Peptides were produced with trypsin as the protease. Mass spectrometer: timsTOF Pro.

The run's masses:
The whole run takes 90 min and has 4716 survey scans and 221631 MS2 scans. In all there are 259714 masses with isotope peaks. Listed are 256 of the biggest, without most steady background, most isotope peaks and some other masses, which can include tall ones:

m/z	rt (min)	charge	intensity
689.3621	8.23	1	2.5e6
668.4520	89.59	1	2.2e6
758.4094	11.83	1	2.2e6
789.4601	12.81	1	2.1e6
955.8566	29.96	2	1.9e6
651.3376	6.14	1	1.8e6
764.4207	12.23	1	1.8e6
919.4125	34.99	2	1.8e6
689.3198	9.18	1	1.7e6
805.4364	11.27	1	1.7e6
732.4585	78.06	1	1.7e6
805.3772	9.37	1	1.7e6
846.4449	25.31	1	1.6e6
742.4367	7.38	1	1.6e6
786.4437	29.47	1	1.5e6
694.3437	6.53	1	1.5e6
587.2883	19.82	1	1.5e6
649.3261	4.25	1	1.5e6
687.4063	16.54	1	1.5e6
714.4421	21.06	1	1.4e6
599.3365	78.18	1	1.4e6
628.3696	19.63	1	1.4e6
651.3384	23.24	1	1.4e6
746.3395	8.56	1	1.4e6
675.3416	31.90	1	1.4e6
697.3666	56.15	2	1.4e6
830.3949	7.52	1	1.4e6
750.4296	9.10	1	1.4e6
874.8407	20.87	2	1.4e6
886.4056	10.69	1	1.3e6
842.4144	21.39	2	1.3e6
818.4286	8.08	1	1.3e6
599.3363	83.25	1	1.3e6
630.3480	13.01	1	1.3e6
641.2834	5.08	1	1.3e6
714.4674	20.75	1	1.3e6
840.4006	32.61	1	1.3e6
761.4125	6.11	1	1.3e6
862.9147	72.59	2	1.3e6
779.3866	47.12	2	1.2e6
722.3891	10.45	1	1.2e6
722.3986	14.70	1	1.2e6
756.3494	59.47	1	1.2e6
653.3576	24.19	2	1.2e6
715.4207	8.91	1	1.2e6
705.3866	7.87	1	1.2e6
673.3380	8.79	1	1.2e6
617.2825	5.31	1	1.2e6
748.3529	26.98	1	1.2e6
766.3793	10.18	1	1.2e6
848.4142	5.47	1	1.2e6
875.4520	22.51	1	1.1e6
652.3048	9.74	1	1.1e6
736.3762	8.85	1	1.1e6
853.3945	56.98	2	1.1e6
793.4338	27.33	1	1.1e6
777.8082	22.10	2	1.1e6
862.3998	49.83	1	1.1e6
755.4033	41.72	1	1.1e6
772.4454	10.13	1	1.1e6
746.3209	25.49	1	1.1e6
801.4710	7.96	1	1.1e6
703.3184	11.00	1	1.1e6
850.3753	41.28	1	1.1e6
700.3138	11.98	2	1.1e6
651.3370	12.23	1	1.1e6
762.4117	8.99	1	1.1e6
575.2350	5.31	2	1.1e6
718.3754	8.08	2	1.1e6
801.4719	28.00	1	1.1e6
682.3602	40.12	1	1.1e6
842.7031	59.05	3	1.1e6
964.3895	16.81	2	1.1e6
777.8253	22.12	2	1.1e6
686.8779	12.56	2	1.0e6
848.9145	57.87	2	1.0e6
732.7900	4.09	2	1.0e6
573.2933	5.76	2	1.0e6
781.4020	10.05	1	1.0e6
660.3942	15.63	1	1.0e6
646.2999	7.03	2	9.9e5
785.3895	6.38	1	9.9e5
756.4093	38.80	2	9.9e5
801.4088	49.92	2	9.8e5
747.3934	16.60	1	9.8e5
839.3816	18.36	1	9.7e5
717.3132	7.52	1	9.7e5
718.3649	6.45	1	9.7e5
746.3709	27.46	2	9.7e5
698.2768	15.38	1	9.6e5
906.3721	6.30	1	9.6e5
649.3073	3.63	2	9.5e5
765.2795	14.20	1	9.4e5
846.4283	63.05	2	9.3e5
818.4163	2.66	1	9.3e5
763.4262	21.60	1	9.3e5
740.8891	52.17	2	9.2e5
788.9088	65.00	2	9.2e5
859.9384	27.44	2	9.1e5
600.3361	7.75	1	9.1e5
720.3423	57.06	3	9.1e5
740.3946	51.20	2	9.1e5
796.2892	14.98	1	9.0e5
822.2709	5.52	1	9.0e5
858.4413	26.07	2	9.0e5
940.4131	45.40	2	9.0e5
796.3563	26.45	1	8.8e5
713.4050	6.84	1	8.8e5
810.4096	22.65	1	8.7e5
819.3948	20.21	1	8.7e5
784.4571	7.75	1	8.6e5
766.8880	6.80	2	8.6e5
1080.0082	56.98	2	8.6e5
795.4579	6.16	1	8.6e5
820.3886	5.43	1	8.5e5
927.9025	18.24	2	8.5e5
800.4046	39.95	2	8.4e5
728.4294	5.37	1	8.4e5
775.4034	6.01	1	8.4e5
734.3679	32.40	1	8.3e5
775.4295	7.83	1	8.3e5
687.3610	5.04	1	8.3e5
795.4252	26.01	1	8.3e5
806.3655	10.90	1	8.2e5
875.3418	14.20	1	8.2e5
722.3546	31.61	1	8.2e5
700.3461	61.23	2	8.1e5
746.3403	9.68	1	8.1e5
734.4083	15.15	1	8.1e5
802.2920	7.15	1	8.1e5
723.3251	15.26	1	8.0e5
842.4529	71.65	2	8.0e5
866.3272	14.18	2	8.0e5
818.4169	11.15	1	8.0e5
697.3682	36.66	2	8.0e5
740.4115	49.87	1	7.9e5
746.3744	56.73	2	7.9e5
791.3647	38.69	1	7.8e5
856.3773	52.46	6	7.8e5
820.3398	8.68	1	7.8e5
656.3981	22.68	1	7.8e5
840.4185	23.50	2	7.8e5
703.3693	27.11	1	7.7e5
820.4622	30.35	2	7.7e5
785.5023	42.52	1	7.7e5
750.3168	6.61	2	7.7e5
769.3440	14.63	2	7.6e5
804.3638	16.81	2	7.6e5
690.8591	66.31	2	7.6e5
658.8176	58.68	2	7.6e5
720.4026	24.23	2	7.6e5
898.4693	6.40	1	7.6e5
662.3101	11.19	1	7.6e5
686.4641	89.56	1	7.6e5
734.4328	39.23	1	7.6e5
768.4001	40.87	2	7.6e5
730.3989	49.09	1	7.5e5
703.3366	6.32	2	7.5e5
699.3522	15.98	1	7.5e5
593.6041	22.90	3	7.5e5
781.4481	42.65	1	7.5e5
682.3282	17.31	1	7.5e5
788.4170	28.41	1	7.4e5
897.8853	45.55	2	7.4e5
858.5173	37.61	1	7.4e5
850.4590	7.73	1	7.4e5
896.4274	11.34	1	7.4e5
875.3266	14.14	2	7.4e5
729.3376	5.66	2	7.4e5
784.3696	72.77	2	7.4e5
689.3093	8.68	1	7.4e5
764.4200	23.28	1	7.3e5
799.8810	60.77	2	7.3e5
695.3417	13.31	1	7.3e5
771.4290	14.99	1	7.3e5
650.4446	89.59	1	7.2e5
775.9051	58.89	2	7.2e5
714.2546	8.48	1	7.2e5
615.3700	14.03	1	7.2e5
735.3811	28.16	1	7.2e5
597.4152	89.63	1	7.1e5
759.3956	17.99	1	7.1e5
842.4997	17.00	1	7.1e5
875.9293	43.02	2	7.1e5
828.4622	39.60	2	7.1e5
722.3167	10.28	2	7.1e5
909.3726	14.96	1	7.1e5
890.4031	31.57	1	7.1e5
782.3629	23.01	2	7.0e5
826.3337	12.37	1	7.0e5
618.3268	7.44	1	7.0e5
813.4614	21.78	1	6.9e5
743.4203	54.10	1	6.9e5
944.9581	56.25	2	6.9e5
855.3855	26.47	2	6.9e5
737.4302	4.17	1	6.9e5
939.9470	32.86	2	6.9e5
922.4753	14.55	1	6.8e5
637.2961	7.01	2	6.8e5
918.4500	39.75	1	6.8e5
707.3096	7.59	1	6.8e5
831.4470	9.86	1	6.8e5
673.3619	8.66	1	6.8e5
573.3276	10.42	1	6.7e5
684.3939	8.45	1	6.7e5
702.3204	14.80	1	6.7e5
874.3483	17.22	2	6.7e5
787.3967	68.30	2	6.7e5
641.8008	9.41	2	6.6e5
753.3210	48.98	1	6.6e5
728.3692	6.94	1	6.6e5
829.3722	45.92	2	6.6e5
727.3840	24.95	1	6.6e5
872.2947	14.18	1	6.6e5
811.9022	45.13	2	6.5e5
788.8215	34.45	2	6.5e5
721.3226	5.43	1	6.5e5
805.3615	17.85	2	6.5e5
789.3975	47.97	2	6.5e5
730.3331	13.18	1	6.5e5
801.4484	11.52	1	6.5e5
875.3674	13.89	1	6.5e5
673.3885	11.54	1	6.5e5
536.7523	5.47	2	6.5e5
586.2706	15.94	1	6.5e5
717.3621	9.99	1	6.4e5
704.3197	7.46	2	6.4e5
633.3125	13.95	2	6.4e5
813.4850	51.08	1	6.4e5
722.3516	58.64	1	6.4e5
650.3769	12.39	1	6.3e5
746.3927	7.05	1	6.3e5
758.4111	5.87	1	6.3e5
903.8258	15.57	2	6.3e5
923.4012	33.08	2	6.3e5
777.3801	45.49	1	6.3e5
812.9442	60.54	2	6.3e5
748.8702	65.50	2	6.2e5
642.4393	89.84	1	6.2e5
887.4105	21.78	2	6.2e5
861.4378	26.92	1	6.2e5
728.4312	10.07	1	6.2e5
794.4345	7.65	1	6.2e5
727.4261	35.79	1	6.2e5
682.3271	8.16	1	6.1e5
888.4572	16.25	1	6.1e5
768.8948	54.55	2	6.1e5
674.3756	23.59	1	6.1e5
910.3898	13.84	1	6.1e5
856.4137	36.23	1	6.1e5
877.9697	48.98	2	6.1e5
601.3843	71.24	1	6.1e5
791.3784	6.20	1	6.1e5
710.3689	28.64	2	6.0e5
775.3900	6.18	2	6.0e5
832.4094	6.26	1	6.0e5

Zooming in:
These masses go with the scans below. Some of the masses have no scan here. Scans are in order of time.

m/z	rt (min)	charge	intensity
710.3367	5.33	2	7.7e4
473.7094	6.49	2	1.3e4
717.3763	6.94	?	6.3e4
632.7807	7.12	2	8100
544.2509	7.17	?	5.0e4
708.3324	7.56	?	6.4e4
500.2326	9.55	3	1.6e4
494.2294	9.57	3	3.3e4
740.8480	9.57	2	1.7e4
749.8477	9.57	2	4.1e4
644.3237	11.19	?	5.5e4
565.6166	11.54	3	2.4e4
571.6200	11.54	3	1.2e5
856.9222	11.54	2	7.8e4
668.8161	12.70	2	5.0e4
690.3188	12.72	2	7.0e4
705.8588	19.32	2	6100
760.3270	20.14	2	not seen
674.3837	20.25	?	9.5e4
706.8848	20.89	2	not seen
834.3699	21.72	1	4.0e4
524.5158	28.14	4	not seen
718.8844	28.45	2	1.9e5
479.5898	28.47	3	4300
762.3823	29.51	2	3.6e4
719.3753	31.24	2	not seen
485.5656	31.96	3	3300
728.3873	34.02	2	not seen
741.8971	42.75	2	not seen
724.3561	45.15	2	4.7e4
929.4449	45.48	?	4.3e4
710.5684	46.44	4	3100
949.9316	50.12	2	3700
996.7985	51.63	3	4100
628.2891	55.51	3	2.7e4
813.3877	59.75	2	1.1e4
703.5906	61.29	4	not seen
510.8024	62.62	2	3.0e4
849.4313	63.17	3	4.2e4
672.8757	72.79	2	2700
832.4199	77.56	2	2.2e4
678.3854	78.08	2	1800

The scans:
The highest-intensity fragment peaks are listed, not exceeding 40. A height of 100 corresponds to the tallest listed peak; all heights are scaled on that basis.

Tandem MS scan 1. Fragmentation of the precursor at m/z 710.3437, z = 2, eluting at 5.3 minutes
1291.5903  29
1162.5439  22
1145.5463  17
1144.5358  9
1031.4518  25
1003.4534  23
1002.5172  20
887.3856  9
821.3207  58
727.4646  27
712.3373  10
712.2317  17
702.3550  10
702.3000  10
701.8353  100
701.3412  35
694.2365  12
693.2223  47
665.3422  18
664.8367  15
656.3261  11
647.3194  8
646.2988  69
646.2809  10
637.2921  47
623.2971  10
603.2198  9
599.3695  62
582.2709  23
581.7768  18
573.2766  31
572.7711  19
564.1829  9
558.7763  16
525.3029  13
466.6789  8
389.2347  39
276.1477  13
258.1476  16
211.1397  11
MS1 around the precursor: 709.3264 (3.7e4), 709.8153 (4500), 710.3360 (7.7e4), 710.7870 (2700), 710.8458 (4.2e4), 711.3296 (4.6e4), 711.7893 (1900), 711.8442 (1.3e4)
Rank 1: KEC[+57.0215]C[+57.0215]DKPLLEK - very high
Fragment annotation:
mz,ion
701.8353,precursor-NH3^2
646.2988,y10^2
599.3695,y5
821.3207,b6
693.2223,b5
637.2921,b10^2
389.2347,y3
701.3412,precursor-H2O^2
1291.5903,y10
727.4646,y6
1031.4518,b8
1003.4534,a8
1162.5439,y9
1002.5172,y8
572.7711,b9^2
581.7768,y9^2
211.1397,internal PL
1144.5358,b9
564.1829,internal C[+57.0215]C[+57.0215]DK

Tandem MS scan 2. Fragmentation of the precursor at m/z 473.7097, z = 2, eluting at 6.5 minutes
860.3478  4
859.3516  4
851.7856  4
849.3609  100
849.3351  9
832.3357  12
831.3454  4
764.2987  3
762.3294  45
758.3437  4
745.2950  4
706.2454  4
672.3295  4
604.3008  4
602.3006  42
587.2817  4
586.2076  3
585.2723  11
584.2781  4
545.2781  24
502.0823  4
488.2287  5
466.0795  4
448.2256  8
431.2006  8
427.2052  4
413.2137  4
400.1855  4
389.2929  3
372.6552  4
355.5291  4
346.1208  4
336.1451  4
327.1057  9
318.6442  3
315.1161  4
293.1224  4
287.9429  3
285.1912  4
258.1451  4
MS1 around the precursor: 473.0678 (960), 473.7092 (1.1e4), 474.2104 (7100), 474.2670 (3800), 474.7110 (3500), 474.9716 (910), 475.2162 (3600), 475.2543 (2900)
Rank 1: PSC[+57.0215]GPLC[+57.0215]R - very high
Fragment annotation:
mz,ion
849.3609,y7
762.3294,y6
602.3006,y5
545.2781,y4
832.3357,y7-NH3
585.2723,y5-NH3
327.1057,b3-H2O
431.2006,y3-NH3
448.2256,y3
831.3454,y7-H2O

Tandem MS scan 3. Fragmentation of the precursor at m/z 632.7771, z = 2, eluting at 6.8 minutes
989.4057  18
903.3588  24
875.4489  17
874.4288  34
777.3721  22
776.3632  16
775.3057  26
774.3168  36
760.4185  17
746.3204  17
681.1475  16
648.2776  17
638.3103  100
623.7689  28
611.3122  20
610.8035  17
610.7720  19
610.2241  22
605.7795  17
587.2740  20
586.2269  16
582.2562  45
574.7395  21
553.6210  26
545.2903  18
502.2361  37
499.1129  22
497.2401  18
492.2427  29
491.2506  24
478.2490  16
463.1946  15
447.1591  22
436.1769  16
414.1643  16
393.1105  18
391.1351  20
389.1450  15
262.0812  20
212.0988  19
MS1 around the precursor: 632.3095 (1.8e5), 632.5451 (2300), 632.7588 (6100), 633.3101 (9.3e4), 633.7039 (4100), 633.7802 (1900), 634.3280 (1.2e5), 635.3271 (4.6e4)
Rank 1: TC[+57.0215]EVHFENTK - very high
Fragment annotation:
mz,ion
638.3103,y5
582.2562,y9^2
502.2361,y8^2
774.3168,b6
874.4288,y7
623.7689,precursor-H2O^2
491.2506,y4
903.3588,b7
391.1351,b3
262.0812,b2
746.3204,a6
389.1450,internal C[+57.0215]EV

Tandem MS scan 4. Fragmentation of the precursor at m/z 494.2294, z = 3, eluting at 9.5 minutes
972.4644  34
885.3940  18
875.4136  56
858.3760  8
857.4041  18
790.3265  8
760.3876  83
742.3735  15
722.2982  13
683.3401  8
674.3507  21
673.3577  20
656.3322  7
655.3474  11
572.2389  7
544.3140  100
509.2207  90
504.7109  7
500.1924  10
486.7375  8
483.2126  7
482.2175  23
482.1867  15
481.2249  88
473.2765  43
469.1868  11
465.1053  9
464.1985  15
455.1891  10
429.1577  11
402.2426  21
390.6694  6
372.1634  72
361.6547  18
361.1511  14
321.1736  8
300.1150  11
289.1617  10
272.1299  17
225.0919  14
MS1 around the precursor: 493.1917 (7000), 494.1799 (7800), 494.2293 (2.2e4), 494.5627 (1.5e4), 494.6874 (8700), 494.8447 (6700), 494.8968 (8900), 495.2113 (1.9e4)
Rank 1: unknown

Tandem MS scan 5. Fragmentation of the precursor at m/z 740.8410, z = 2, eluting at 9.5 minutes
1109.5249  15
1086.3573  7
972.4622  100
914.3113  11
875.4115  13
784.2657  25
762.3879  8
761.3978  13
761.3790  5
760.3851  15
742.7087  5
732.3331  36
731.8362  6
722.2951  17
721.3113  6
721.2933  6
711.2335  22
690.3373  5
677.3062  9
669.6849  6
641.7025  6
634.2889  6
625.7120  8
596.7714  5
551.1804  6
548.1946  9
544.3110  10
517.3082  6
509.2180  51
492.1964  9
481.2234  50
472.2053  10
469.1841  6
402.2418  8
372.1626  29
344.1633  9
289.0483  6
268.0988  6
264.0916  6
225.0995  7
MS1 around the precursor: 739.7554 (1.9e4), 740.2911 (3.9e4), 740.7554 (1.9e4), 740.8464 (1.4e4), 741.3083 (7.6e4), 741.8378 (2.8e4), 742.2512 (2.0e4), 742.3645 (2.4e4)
Rank 1: unknown

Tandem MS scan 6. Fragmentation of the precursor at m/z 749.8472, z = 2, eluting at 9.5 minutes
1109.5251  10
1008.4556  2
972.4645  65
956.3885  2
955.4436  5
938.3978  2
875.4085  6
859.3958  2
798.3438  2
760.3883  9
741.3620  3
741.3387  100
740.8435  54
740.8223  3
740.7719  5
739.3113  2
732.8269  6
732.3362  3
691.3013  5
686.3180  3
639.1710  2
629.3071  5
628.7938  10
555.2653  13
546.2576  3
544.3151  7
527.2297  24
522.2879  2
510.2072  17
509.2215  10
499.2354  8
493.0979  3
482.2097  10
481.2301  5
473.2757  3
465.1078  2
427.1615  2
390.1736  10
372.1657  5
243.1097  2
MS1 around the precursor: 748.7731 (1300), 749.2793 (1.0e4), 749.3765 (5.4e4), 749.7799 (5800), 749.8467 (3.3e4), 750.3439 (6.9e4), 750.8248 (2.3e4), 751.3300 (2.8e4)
Rank 1: QNFHPDSEAAINR - very high
Fragment annotation:
mz,ion
741.3387,precursor-NH3^2
972.4645,y9
740.8435,precursor-H2O^2
527.2297,b4
510.2072,b4-NH3
555.2653,y10^2
1109.5251,y10
628.7938,y11^2
390.1736,b3
509.2215,b4-H2O
760.3883,y7
499.2354,a4
544.3151,y5
875.4085,y8
955.4436,y9-NH3
372.1657,b3-H2O
546.2576,y10-H2O^2
473.2757,y4
243.1097,b2
739.3113,b6

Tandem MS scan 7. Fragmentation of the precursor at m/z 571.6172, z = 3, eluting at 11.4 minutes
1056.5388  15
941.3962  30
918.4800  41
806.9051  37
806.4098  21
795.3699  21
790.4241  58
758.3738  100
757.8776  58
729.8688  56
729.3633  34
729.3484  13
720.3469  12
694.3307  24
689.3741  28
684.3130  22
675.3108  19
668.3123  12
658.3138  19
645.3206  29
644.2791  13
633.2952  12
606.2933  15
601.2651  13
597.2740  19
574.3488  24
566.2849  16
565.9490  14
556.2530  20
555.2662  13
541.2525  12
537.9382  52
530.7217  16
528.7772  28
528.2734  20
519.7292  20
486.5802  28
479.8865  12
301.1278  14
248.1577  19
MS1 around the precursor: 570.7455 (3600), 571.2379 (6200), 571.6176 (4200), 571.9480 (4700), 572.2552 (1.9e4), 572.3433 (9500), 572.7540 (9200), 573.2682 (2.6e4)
Rank 1: TPGPAAYHQTDVQVTK - very high
Fragment annotation:
mz,ion
758.3738,y14^2 iso1
757.8776,y14^2
790.4241,y7
729.8688,y13^2 iso1
537.9382,y15^3
918.4800,y8
806.9051,y15^2 iso1
729.3633,y13^2
645.3206,y11^2
486.5802,y13^3
689.3741,y6
574.3488,y5
795.3699,b8
806.4098,y15^2
528.2734,y9^2
248.1577,y2
675.3108,b13-NH3^2
658.3138,b7
566.2849,precursor-NH3^3 iso1
565.9490,precursor-NH3^3
668.3123,internal PAAYHQ

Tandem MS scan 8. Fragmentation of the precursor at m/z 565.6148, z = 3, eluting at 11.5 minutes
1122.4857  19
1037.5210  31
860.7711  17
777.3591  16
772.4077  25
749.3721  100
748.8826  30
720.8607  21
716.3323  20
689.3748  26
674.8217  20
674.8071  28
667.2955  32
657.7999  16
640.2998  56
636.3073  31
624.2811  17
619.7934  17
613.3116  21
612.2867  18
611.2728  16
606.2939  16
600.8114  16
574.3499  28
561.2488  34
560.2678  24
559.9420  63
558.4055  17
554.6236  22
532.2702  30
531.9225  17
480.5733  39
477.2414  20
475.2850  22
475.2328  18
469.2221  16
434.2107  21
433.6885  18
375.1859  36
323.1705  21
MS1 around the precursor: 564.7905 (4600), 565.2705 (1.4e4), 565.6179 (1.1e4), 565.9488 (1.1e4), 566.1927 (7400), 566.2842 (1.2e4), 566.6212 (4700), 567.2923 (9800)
Against scan 7, this peptide measures about 18.01 Da lighter. Recurring here: scan 7's y5 and y6. Shifted by that mass, divided by the ion's charge: that scan's y7 to 772.4077, y11^2 to 636.3073, y13^3 to 480.5733, y14^2 to 748.8826.
Rank 1: TPGPAAYHQT[-18.0106]DVQVTK - high
Fragment annotation:
mz,ion
559.9420,precursor-NH3^3
640.2998,b7-H2O
480.5733,y13^3
561.2488,b11^2
636.3073,y11^2
1037.5210,y9
748.8826,y14^2
574.3499,y5
689.3748,y6
772.4077,y7
475.2850,y4
323.1705,internal PGPA
477.2414,b6-H2O
674.8217,b13^2
777.3591,b8-H2O
600.8114,y10^2

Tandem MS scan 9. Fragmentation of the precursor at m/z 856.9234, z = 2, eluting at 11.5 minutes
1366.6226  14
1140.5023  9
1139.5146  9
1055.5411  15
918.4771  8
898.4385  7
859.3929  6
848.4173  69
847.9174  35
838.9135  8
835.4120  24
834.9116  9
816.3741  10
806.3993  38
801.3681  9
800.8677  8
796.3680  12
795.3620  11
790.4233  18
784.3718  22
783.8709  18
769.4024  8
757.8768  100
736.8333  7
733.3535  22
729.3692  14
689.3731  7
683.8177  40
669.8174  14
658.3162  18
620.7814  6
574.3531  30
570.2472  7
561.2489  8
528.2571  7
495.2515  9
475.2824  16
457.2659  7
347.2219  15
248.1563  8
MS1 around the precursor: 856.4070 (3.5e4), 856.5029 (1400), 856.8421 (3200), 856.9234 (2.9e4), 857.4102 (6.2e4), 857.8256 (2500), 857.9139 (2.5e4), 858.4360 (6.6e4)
Same neutral mass as scan 7, in a different charge state and at about the same time. The peaks in common include scan 7's y2, y5, y6, y7, y8, y13^2, y14^2 and y15^2.
Rank 1: TPGPAAYHQTDVQVTK - very high
Fragment annotation:
mz,ion
757.8768,y14^2
848.4173,precursor-NH3^2
683.8177,b13^2
806.3993,y15^2
847.9174,precursor-H2O^2
574.3531,y5
784.3718,b15^2 iso1
733.3535,b14^2
658.3162,b7
790.4233,y7
783.8709,b15^2
475.2824,y4
347.2219,y3
1055.5411,y9
729.3692,y13^2
1366.6226,b13
795.3620,b8
1139.5146,b11
495.2515,b6
918.4771,y8
248.1563,y2
561.2489,b11-H2O^2
689.3731,y6
570.2472,b11^2
457.2659,y4-H2O

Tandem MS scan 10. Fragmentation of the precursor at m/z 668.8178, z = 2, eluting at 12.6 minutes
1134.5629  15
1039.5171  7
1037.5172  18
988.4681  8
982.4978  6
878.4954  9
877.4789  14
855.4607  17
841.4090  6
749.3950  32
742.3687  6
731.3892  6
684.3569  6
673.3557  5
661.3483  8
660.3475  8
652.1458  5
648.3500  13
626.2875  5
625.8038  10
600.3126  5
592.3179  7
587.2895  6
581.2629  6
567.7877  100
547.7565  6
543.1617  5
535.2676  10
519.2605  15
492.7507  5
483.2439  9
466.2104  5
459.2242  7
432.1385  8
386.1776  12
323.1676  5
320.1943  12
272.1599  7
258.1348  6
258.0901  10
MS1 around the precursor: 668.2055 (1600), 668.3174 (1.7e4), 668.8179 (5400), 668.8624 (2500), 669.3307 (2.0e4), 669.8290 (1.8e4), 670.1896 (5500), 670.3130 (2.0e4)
Rank 1: SDPC[+57.0215]KTLTSAEK - high
Fragment annotation:
mz,ion
567.7877,y10^2
749.3950,y7
1037.5172,y9
519.2605,y9^2
1134.5629,y10
877.4789,y8
648.3500,y6
258.0901,internal PC[+57.0215]
535.2676,y5
731.3892,y7-H2O
600.3126,internal PC[+57.0215]KTL

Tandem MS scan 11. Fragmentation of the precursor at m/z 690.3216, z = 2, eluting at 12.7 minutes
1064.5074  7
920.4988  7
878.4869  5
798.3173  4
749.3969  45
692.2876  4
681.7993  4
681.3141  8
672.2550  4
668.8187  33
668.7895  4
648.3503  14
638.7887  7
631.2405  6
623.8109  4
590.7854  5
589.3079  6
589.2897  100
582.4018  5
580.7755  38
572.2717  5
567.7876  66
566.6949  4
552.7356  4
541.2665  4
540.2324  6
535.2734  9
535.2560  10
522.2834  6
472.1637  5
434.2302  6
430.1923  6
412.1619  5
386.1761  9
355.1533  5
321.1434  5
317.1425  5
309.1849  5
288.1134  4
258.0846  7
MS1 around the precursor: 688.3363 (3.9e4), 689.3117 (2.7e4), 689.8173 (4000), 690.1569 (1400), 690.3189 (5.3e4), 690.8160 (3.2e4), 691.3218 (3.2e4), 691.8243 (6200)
Relative to scan 10, this peptide measures about 43.01 Da heavier. Recurring here: that scan's y5, y6 and y7. Moved by the same mass, divided by the ion's charge: scan 10's y8 to 920.4988, y10^2 to 589.2897.
Rank 1: SDPC[+57.0215]K[+43.0058]TLTSAEK - high
Fragment annotation:
mz,ion
589.2897,y10^2
749.3969,y7
580.7755,y10-NH3^2
648.3503,y6
535.2734,y5
681.3141,precursor-H2O^2
920.4988,y8
631.2405,b5
434.2302,y4
681.7993,precursor-NH3^2

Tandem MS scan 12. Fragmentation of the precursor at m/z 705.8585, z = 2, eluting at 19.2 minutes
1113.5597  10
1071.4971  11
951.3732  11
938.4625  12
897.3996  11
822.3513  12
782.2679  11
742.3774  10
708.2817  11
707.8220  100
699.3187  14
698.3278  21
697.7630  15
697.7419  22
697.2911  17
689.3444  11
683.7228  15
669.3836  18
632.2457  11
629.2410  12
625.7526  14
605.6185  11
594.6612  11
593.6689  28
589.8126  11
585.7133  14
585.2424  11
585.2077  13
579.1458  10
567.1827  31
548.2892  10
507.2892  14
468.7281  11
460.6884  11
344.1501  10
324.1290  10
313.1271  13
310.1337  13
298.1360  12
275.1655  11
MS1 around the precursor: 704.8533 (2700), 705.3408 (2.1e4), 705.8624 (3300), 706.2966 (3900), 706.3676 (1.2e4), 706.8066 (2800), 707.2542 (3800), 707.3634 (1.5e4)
Rank 1: IRYIPALNC[+57.0215]FGS - low / LSPNRPPLGGSC[+57.0215]R - very low
Fragment annotation, taking the likeliest candidate:
mz,ion
567.1827,y5-NH3
697.2911,y6
310.1337,y3

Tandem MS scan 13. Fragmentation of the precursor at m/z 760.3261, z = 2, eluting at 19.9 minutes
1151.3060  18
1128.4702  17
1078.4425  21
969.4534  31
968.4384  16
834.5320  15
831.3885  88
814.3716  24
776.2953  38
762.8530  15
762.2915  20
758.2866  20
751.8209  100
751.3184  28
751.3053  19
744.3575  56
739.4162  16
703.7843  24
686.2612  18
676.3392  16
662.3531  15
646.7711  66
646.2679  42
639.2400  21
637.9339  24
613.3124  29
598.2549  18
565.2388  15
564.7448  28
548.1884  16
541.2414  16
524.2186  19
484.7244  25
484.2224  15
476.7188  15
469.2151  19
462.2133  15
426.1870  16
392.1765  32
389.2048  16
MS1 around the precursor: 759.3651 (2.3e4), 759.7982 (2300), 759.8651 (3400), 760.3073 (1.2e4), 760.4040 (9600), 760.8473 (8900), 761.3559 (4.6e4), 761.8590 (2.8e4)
Rank 1: LDYC[+57.0215]HSMGIMHR - very high
Fragment annotation:
mz,ion
751.8209,precursor-NH3^2
831.3885,y7
646.7711,y10^2 iso1
744.3575,y6
646.2679,y10^2
776.2953,b6
392.1765,b3
613.3124,y5
751.3184,precursor-H2O^2
564.7448,y9^2
484.7244,y8^2
703.7843,y11^2
814.3716,y7-NH3
758.2866,b6-H2O
1128.4702,y9
968.4384,y8
426.1870,y3-NH3
548.1884,internal YC[+57.0215]HS

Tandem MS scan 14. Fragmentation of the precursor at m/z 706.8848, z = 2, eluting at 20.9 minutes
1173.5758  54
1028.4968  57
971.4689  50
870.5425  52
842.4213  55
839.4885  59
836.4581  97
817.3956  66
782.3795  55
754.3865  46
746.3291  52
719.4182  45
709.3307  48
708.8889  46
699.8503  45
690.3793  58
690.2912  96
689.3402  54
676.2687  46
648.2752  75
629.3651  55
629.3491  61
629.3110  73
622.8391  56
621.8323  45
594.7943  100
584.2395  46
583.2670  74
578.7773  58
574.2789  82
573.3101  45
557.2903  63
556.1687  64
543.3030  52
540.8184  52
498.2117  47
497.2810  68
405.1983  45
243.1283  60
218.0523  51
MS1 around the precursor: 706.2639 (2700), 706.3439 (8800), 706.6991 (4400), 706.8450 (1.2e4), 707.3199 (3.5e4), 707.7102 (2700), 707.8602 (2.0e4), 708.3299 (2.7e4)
Rank 1: GIVNIVKDPDASGK - low
Fragment annotation:
mz,ion
574.2789,y6
817.3956,y8
839.4885,b8
621.8323,y12^2

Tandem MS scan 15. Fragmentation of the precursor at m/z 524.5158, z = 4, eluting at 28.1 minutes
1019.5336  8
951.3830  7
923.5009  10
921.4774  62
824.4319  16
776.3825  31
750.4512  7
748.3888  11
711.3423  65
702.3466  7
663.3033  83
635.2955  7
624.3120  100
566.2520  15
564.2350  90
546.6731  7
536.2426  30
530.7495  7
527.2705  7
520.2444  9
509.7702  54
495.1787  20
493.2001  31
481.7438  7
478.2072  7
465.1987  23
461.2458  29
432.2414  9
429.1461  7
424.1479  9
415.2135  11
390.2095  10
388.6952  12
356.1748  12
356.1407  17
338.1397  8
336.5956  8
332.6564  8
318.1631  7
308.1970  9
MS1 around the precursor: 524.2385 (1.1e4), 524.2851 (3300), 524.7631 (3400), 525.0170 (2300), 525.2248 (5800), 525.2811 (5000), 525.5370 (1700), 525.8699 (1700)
Rank 1: PEEHAVLVSDPPLSPHTNR - very high
Fragment annotation:
mz,ion
624.3120,y5
564.2350,b5
663.3033,b6
711.3423,y6
921.4774,y8
509.7702,y9^2
493.2001,b4
776.3825,b7
536.2426,a5
461.2458,y8^2
356.1407,b3
824.4319,y7
356.1748,y6^2
388.6952,b7^2
748.3888,a7
415.2135,internal LVSD
390.2095,y3
338.1397,internal EHA
481.7438,b9^2
527.2705,y4

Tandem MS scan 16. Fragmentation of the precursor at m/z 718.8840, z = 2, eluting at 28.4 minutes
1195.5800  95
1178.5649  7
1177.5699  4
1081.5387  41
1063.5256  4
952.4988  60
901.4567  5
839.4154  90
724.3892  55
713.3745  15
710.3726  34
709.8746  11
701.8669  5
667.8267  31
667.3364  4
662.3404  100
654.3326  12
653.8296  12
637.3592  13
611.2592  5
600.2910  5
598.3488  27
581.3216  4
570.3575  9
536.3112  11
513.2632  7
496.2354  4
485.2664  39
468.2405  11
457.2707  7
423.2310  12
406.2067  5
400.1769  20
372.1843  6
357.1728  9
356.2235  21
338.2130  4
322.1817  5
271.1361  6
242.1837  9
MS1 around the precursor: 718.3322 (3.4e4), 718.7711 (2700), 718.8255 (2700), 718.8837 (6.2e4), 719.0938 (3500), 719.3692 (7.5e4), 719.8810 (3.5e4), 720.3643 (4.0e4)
Rank 1: IKNEIDSTLTFR - very high
Fragment annotation:
mz,ion
662.3404,y11^2
1195.5800,y10
839.4154,y7
952.4988,y8
724.3892,y6
1081.5387,y9
485.2664,b4
710.3726,precursor-NH3^2
598.3488,b5
356.2235,b3
713.3745,b6
637.3592,y5
654.3326,y11-NH3^2 iso1
653.8296,y11-NH3^2
423.2310,y3
468.2405,b4-NH3
536.3112,y4
709.8746,precursor-H2O^2
242.1837,b2
357.1728,internal NEI
570.3575,a5
1178.5649,y10-NH3
457.2707,a4
372.1843,internal KNE
406.2067,y3-NH3
322.1817,y2
901.4567,b8
338.2130,b3-H2O
1063.5256,y9-H2O
1177.5699,y10-H2O
581.3216,b5-NH3

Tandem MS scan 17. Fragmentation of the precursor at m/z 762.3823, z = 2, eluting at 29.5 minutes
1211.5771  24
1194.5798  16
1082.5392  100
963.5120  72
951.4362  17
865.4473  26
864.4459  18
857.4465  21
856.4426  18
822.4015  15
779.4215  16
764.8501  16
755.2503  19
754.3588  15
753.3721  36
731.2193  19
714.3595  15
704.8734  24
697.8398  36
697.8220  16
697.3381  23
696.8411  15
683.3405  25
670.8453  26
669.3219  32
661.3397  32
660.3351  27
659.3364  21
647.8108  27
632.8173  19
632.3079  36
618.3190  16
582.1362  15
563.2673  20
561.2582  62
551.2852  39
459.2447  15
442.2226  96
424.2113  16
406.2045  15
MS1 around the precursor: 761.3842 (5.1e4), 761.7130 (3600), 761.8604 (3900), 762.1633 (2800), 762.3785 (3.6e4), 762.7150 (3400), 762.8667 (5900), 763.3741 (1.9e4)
Rank 1: PSKEPEPVVHYEI - very high
Fragment annotation:
mz,ion
1082.5392,y9
442.2226,b4
963.5120,b9
561.2582,y4
632.3079,b11^2
753.3721,precursor-H2O^2
697.8398,b12^2 iso2
661.3397,y11-H2O^2
660.3351,y5
1211.5771,y10
697.3381,b12^2 iso1
864.4459,b8
856.4426,y7
424.2113,y3
696.8411,b12^2
406.2045,y3-H2O

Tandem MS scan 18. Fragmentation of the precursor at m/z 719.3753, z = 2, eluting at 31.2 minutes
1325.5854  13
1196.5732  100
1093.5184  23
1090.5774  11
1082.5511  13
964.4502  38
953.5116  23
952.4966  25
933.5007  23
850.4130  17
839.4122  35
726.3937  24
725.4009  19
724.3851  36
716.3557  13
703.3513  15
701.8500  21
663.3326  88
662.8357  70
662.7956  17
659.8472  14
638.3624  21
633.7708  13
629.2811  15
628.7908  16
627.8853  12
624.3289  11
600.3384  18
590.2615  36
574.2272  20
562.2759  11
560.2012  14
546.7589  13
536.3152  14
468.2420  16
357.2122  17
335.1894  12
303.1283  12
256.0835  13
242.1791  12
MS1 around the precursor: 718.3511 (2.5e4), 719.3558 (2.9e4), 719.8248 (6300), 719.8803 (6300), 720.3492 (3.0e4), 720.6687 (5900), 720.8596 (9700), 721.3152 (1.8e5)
Relative to scan 16, the neutral mass is about 0.98 Da heavier. Shared peaks include that scan's y4, y6, y7 and y8. Moved by the same mass, divided by the ion's charge: that scan's b3 to 357.2122, y10 to 1196.5732, y11^2 to 662.8357.
Rank 1: IKN[+0.9840]EIDSTLTFR - very high
Fragment annotation:
mz,ion
1196.5732,y10
663.3326,y11^2 iso1
662.8357,y11^2
724.3851,y6
839.4122,y7
952.4966,y8
357.2122,b3
468.2420,b4-H2O
536.3152,y4

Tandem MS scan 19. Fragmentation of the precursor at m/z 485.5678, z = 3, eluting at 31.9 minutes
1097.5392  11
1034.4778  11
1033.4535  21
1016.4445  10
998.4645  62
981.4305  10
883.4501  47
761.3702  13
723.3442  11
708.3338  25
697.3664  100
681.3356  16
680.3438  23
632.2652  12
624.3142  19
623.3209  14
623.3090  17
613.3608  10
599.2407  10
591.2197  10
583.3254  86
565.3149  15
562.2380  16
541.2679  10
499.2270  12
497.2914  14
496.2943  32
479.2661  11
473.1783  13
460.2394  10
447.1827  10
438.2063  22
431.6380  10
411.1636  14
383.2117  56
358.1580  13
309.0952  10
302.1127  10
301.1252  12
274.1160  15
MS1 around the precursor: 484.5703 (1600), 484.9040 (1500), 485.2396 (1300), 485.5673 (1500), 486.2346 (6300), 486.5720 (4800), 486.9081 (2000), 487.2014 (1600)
Rank 1: LEDVDWNSIAHR - very high
Fragment annotation:
mz,ion
697.3664,y6
583.3254,y5
998.4645,y8
383.2117,y3
883.4501,y7
496.2943,y4
680.3438,y6-NH3
274.1160,internal DW-CO
565.3149,y5-H2O
358.1580,b3
301.1252,internal WN
479.2661,y4-NH3
1097.5392,y9
302.1127,internal DW

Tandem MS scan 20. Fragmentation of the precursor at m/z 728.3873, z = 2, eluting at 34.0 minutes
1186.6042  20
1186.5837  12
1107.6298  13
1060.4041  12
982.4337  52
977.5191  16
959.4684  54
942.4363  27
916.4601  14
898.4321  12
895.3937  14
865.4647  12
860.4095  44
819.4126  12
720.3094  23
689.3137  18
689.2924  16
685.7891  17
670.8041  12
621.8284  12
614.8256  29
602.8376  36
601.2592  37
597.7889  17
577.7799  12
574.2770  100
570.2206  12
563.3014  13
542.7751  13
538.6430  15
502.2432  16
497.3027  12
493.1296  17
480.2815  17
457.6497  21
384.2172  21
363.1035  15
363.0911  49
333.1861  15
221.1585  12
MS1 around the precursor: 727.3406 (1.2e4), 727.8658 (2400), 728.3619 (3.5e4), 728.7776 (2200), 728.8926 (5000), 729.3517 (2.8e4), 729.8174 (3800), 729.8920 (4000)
Rank 1: GIVNIVK[+43.0058]DPDASGK - low
Fragment annotation:
mz,ion
574.2770,y6
959.4684,y9
860.4095,y8
942.4363,y9-NH3
384.2172,b4
1186.6042,y11
689.3137,y7
480.2815,b5-NH3
865.4647,b8-NH3
497.3027,b5

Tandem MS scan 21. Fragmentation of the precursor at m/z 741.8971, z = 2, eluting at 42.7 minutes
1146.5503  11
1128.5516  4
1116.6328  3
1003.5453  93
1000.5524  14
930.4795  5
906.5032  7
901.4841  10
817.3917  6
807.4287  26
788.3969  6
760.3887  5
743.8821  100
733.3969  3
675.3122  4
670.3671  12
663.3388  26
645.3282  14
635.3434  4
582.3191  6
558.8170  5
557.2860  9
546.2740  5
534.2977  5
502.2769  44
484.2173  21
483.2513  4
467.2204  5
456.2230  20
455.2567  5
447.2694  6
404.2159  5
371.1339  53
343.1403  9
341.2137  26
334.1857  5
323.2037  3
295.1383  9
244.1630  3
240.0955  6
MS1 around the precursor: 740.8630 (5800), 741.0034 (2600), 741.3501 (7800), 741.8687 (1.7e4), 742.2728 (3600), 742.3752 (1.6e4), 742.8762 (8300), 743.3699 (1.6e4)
Rank 1: PGTNIVILEYAHR - high
Fragment annotation:
mz,ion
1000.5524,y8
901.4841,y7
788.3969,y6
582.3191,b6
546.2740,y4
455.2567,a5
483.2513,b5
675.3122,y5

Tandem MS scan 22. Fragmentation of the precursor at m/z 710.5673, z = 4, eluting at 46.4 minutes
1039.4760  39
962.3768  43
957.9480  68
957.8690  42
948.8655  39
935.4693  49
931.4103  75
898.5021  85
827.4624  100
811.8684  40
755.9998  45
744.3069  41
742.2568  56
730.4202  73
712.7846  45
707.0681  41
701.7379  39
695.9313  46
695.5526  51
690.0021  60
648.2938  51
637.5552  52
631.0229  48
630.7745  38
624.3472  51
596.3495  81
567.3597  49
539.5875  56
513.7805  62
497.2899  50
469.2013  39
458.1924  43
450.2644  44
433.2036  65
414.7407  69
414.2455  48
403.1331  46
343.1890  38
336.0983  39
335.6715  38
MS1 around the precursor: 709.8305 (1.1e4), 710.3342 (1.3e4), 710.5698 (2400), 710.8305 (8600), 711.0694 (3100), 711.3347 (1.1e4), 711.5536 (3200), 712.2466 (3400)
Rank 1: GSGMGLGMAYSNC[+57.0215]QHDFQAPYLLHGK - high
Fragment annotation:
mz,ion
827.4624,y7
898.5021,y8
730.4202,y6
957.9480,y16^2
513.7805,y9^2
624.3472,internal PYLLH
567.3597,y5
414.2455,y7^2
962.3768,b18-H2O^2
744.3069,b9-H2O
1039.4760,y17^2

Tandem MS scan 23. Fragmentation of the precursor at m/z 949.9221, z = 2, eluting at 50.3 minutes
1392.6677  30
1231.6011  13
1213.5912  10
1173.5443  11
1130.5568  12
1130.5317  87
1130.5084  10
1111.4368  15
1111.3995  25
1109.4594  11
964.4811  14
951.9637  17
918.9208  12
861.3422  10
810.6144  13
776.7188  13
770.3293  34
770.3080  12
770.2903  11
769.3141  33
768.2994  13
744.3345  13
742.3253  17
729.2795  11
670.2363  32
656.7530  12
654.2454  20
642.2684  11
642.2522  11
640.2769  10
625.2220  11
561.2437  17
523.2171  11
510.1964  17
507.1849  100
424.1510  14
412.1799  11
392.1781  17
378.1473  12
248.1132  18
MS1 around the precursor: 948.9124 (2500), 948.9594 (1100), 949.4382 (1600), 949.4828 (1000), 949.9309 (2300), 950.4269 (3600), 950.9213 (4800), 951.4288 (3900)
Rank 1: MVM[+15.9949]EYVPGGEMFSHLR - very low / M[+15.9949]VMEYVPGGEMFSHLR - very low
Fragment annotation, taking the likeliest candidate:
mz,ion
507.1849,b4
1130.5317,y10
769.3141,b6
1392.6677,y12
392.1781,internal EYV
378.1473,b3
1109.4594,b10

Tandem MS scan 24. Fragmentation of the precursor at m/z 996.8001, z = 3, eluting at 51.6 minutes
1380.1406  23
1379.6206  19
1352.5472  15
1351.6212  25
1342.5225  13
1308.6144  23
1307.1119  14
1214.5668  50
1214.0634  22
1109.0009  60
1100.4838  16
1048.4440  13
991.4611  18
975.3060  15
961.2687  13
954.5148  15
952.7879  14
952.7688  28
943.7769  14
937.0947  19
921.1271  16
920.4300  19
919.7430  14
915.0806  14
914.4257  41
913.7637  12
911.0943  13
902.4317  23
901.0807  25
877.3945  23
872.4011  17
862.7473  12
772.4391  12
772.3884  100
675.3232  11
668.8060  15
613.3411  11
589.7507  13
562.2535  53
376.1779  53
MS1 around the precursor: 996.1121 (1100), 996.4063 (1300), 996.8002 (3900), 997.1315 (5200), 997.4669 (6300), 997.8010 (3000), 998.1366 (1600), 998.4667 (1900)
Rank 1: LGVHSTSC[+57.0215]HGWIIGEHGDSSVPLWSGVN - low
Fragment annotation:
mz,ion
772.3884,y7
1109.0009,b21^2
562.2535,y5
376.1779,y4
1214.5668,b23^2 iso1
877.3945,b16-H2O^2
1214.0634,b23^2
668.8060,y13-H2O^2
1307.1119,b24^2

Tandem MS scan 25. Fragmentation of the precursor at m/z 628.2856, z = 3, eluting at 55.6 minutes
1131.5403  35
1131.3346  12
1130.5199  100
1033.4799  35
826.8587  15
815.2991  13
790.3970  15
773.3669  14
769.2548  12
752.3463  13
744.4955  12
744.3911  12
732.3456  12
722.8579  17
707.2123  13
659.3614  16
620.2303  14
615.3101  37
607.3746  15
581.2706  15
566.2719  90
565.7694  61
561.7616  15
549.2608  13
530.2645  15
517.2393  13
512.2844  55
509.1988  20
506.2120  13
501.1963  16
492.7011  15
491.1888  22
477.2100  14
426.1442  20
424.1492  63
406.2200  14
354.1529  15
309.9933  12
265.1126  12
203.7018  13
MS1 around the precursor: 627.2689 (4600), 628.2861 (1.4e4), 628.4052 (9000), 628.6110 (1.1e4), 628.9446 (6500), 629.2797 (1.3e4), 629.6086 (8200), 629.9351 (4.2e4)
Rank 1: MVMEYVPGGEMFSHLR - high
Fragment annotation:
mz,ion
1130.5199,y10
424.1492,internal MEY
565.7694,y10^2
512.2844,y4
615.3101,y11^2
1033.4799,y9
491.1888,b4
659.3614,y5
790.3970,y6
826.8587,y14^2
773.3669,y6-NH3
752.3463,y13-H2O^2
517.2393,y9^2

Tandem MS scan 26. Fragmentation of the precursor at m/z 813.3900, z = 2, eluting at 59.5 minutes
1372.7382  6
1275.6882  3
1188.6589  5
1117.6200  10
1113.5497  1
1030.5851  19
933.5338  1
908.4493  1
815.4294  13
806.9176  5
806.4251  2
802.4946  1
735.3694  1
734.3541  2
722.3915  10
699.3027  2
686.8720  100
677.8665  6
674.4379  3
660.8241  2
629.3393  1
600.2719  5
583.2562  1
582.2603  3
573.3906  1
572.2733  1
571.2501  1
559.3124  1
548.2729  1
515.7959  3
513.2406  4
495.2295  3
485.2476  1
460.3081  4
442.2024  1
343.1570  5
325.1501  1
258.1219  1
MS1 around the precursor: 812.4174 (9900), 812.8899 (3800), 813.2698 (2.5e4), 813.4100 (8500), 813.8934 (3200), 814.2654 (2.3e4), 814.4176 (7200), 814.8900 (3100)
Rank 1: SAFPDSLYEC[+57.0215]LPVK - low
Fragment annotation:
mz,ion
660.8241,y11^2
734.3541,y12^2
908.4493,y7

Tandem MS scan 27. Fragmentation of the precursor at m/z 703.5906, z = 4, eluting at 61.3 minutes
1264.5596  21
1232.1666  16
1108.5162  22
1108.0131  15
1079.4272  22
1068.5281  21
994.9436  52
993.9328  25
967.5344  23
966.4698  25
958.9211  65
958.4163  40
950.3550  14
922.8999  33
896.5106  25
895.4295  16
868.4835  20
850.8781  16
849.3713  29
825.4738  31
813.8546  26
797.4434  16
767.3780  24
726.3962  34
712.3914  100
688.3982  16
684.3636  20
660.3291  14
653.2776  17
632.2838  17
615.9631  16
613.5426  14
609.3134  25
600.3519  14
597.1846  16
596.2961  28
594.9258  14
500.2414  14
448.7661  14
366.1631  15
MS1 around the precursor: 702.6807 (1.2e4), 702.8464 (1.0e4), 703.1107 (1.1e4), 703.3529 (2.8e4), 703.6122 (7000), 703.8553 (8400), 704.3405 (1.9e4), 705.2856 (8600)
Rank 1: VLGSLQNLAAFADTFHC[+57.0215]AQGTPMHPK - high
Fragment annotation:
mz,ion
712.3914,b7
958.9211,y17^2 iso1
958.4163,y17^2
922.8999,y16^2
825.4738,b8
849.3713,y15^2
813.8546,y14^2
896.5106,b9
993.9328,y18^2
609.3134,y5
966.4698,y9
767.3780,y7
967.5344,b10
632.2838,y11^2
895.4295,y8

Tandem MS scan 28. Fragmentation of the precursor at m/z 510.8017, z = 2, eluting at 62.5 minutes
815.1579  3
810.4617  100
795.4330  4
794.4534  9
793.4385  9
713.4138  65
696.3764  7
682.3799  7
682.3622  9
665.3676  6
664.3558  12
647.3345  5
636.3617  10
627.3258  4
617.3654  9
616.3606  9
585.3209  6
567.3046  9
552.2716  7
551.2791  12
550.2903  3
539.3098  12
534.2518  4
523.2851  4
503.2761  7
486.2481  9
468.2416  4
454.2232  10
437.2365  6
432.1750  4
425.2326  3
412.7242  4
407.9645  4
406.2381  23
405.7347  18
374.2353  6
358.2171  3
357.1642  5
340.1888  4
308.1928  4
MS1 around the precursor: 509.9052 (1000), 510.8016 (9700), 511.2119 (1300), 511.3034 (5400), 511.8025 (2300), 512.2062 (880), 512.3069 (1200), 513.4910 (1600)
Rank 1: PLPPLENLK - very high
Fragment annotation:
mz,ion
810.4617,y7
713.4138,y6
405.7347,y7^2
664.3558,internal PPLENL
551.2791,internal PPLEN
454.2232,internal PLEN
486.2481,y4-NH3
616.3606,y5
567.3046,internal PLENL
793.4385,y7-NH3
503.2761,y4
374.2353,y3
437.2365,internal PPLE
308.1928,b3

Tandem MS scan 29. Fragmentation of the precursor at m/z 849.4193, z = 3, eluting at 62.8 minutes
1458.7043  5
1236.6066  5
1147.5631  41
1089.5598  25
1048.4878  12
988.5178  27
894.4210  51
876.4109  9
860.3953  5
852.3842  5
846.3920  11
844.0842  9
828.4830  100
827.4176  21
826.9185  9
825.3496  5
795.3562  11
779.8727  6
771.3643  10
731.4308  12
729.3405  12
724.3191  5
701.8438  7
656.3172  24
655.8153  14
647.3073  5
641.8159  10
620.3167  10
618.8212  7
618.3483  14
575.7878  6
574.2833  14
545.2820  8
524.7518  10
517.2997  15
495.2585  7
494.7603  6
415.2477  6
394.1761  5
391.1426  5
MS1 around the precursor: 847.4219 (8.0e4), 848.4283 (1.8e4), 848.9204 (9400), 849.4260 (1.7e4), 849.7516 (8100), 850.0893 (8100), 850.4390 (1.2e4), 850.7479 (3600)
Rank 1: EEGSAHLAVPGVYFTC[+57.0215]PLTGATLR - very high
Fragment annotation:
mz,ion
828.4830,y8
894.4210,b9
1147.5631,b12
988.5178,y9
1089.5598,y10
517.2997,y5
574.2833,b12^2
655.8153,b13^2
618.3483,y6
731.4308,y7
1048.4878,b11
729.3405,b14^2
795.3562,b8
524.7518,b11^2
876.4109,b9-H2O
826.9185,y15^2
545.2820,y10^2
495.2585,y9^2 iso1
618.8212,y11^2
494.7603,y9^2
779.8727,b15^2
724.3191,b7

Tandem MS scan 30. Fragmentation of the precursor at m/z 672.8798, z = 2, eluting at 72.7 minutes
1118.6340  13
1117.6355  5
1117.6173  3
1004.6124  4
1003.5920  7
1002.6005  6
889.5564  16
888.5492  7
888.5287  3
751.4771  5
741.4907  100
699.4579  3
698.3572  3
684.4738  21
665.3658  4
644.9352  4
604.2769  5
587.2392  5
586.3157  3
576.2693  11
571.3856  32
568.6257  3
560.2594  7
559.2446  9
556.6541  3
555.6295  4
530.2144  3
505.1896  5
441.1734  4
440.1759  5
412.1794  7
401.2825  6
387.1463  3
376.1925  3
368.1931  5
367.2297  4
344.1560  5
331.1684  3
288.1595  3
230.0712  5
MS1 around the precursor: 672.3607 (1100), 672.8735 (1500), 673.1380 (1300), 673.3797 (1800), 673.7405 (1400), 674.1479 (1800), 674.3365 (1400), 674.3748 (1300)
Rank 1: AGVDNFGLGLLLR - very high
Fragment annotation:
mz,ion
741.4907,y7
571.3856,y5
684.4738,y6
576.2693,a6
888.5492,y8
401.2825,y3
1002.6005,y9
440.1759,b5-NH3
1117.6355,y10
604.2769,b6
587.2392,b6-NH3

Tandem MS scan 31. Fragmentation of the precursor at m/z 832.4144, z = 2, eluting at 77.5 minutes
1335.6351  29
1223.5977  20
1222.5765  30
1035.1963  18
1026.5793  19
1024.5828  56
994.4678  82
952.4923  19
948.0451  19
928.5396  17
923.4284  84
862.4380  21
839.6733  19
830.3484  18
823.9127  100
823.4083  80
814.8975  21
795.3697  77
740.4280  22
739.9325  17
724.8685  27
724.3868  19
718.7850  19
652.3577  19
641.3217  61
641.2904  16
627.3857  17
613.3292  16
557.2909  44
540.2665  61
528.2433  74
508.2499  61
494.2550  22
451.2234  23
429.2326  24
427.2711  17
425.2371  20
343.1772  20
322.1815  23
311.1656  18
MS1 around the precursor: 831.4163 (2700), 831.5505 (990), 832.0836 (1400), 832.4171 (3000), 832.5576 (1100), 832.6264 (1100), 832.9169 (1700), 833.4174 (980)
Rank 1: QSLLDLAQTWGEFR - very high
Fragment annotation:
mz,ion
823.9127,precursor-NH3^2
923.4284,y7
994.4678,y8
823.4083,precursor-H2O^2
795.3697,y6
540.2665,b5-NH3
508.2499,y4
557.2909,b5
1222.5765,y10
1335.6351,y11
724.8685,y12^2
429.2326,internal SLLD
451.2234,y3
322.1815,y2
425.2371,b4-NH3
652.3577,b6-H2O
952.4923,b9-H2O
724.3868,b7-NH3
311.1656,b3-H2O

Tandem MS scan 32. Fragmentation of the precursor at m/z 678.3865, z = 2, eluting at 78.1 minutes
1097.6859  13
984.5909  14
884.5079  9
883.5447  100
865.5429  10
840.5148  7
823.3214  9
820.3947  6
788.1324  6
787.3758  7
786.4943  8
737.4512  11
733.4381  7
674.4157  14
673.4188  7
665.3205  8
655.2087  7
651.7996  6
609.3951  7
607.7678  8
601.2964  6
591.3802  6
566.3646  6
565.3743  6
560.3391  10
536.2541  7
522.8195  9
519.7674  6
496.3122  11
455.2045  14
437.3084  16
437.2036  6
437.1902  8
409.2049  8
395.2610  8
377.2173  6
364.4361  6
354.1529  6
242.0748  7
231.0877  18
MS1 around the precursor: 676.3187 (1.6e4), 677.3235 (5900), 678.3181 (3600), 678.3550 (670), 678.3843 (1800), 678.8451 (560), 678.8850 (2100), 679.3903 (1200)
Rank 1: EELTPLILATQK - very high
Fragment annotation:
mz,ion
883.5447,y8
437.3084,internal PLIL
455.2045,b4-H2O
984.5909,y9
1097.6859,y10
865.5429,y8-H2O
560.3391,y5
786.4943,y7
673.4188,y6

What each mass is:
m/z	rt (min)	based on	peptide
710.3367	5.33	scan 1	KEC[+57.0215]C[+57.0215]DKPLLEK
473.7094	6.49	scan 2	PSC[+57.0215]GPLC[+57.0215]R
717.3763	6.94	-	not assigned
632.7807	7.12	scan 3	TC[+57.0215]EVHFENTK
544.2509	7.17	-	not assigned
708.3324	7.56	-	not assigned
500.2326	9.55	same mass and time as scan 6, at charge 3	QNFHPDSEAAINR
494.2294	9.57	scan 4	not assigned
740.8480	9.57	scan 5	not assigned
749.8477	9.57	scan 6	QNFHPDSEAAINR
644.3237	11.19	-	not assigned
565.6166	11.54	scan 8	TPGPAAYHQT[-18.0106]DVQVTK
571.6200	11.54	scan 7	TPGPAAYHQTDVQVTK
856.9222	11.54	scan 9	TPGPAAYHQTDVQVTK
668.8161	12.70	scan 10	SDPC[+57.0215]KTLTSAEK
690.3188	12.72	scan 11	SDPC[+57.0215]K[+43.0058]TLTSAEK
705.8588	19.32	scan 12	IRYIPALNC[+57.0215]FGS (only a guess)
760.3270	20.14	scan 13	LDYC[+57.0215]HSMGIMHR
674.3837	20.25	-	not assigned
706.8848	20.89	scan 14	GIVNIVKDPDASGK (uncertain)
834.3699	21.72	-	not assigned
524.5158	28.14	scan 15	PEEHAVLVSDPPLSPHTNR
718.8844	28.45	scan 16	IKNEIDSTLTFR
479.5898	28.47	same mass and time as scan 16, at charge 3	IKNEIDSTLTFR
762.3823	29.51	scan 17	PSKEPEPVVHYEI
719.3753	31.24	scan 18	IKN[+0.9840]EIDSTLTFR
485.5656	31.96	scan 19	LEDVDWNSIAHR
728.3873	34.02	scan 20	GIVNIVK[+43.0058]DPDASGK (only a guess)
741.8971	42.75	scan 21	PGTNIVILEYAHR
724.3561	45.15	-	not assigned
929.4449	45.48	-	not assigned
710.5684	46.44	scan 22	GSGMGLGMAYSNC[+57.0215]QHDFQAPYLLHGK
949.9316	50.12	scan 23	MVM[+15.9949]EYVPGGEMFSHLR (only a guess)
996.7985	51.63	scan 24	LGVHSTSC[+57.0215]HGWIIGEHGDSSVPLWSGVN (uncertain)
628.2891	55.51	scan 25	MVMEYVPGGEMFSHLR
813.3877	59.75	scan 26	SAFPDSLYEC[+57.0215]LPVK (uncertain)
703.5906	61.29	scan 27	VLGSLQNLAAFADTFHC[+57.0215]AQGTPMHPK
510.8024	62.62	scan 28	PLPPLENLK
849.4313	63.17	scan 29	EEGSAHLAVPGVYFTC[+57.0215]PLTGATLR
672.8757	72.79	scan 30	AGVDNFGLGLLLR
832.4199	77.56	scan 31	QSLLDLAQTWGEFR
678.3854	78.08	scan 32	EELTPLILATQK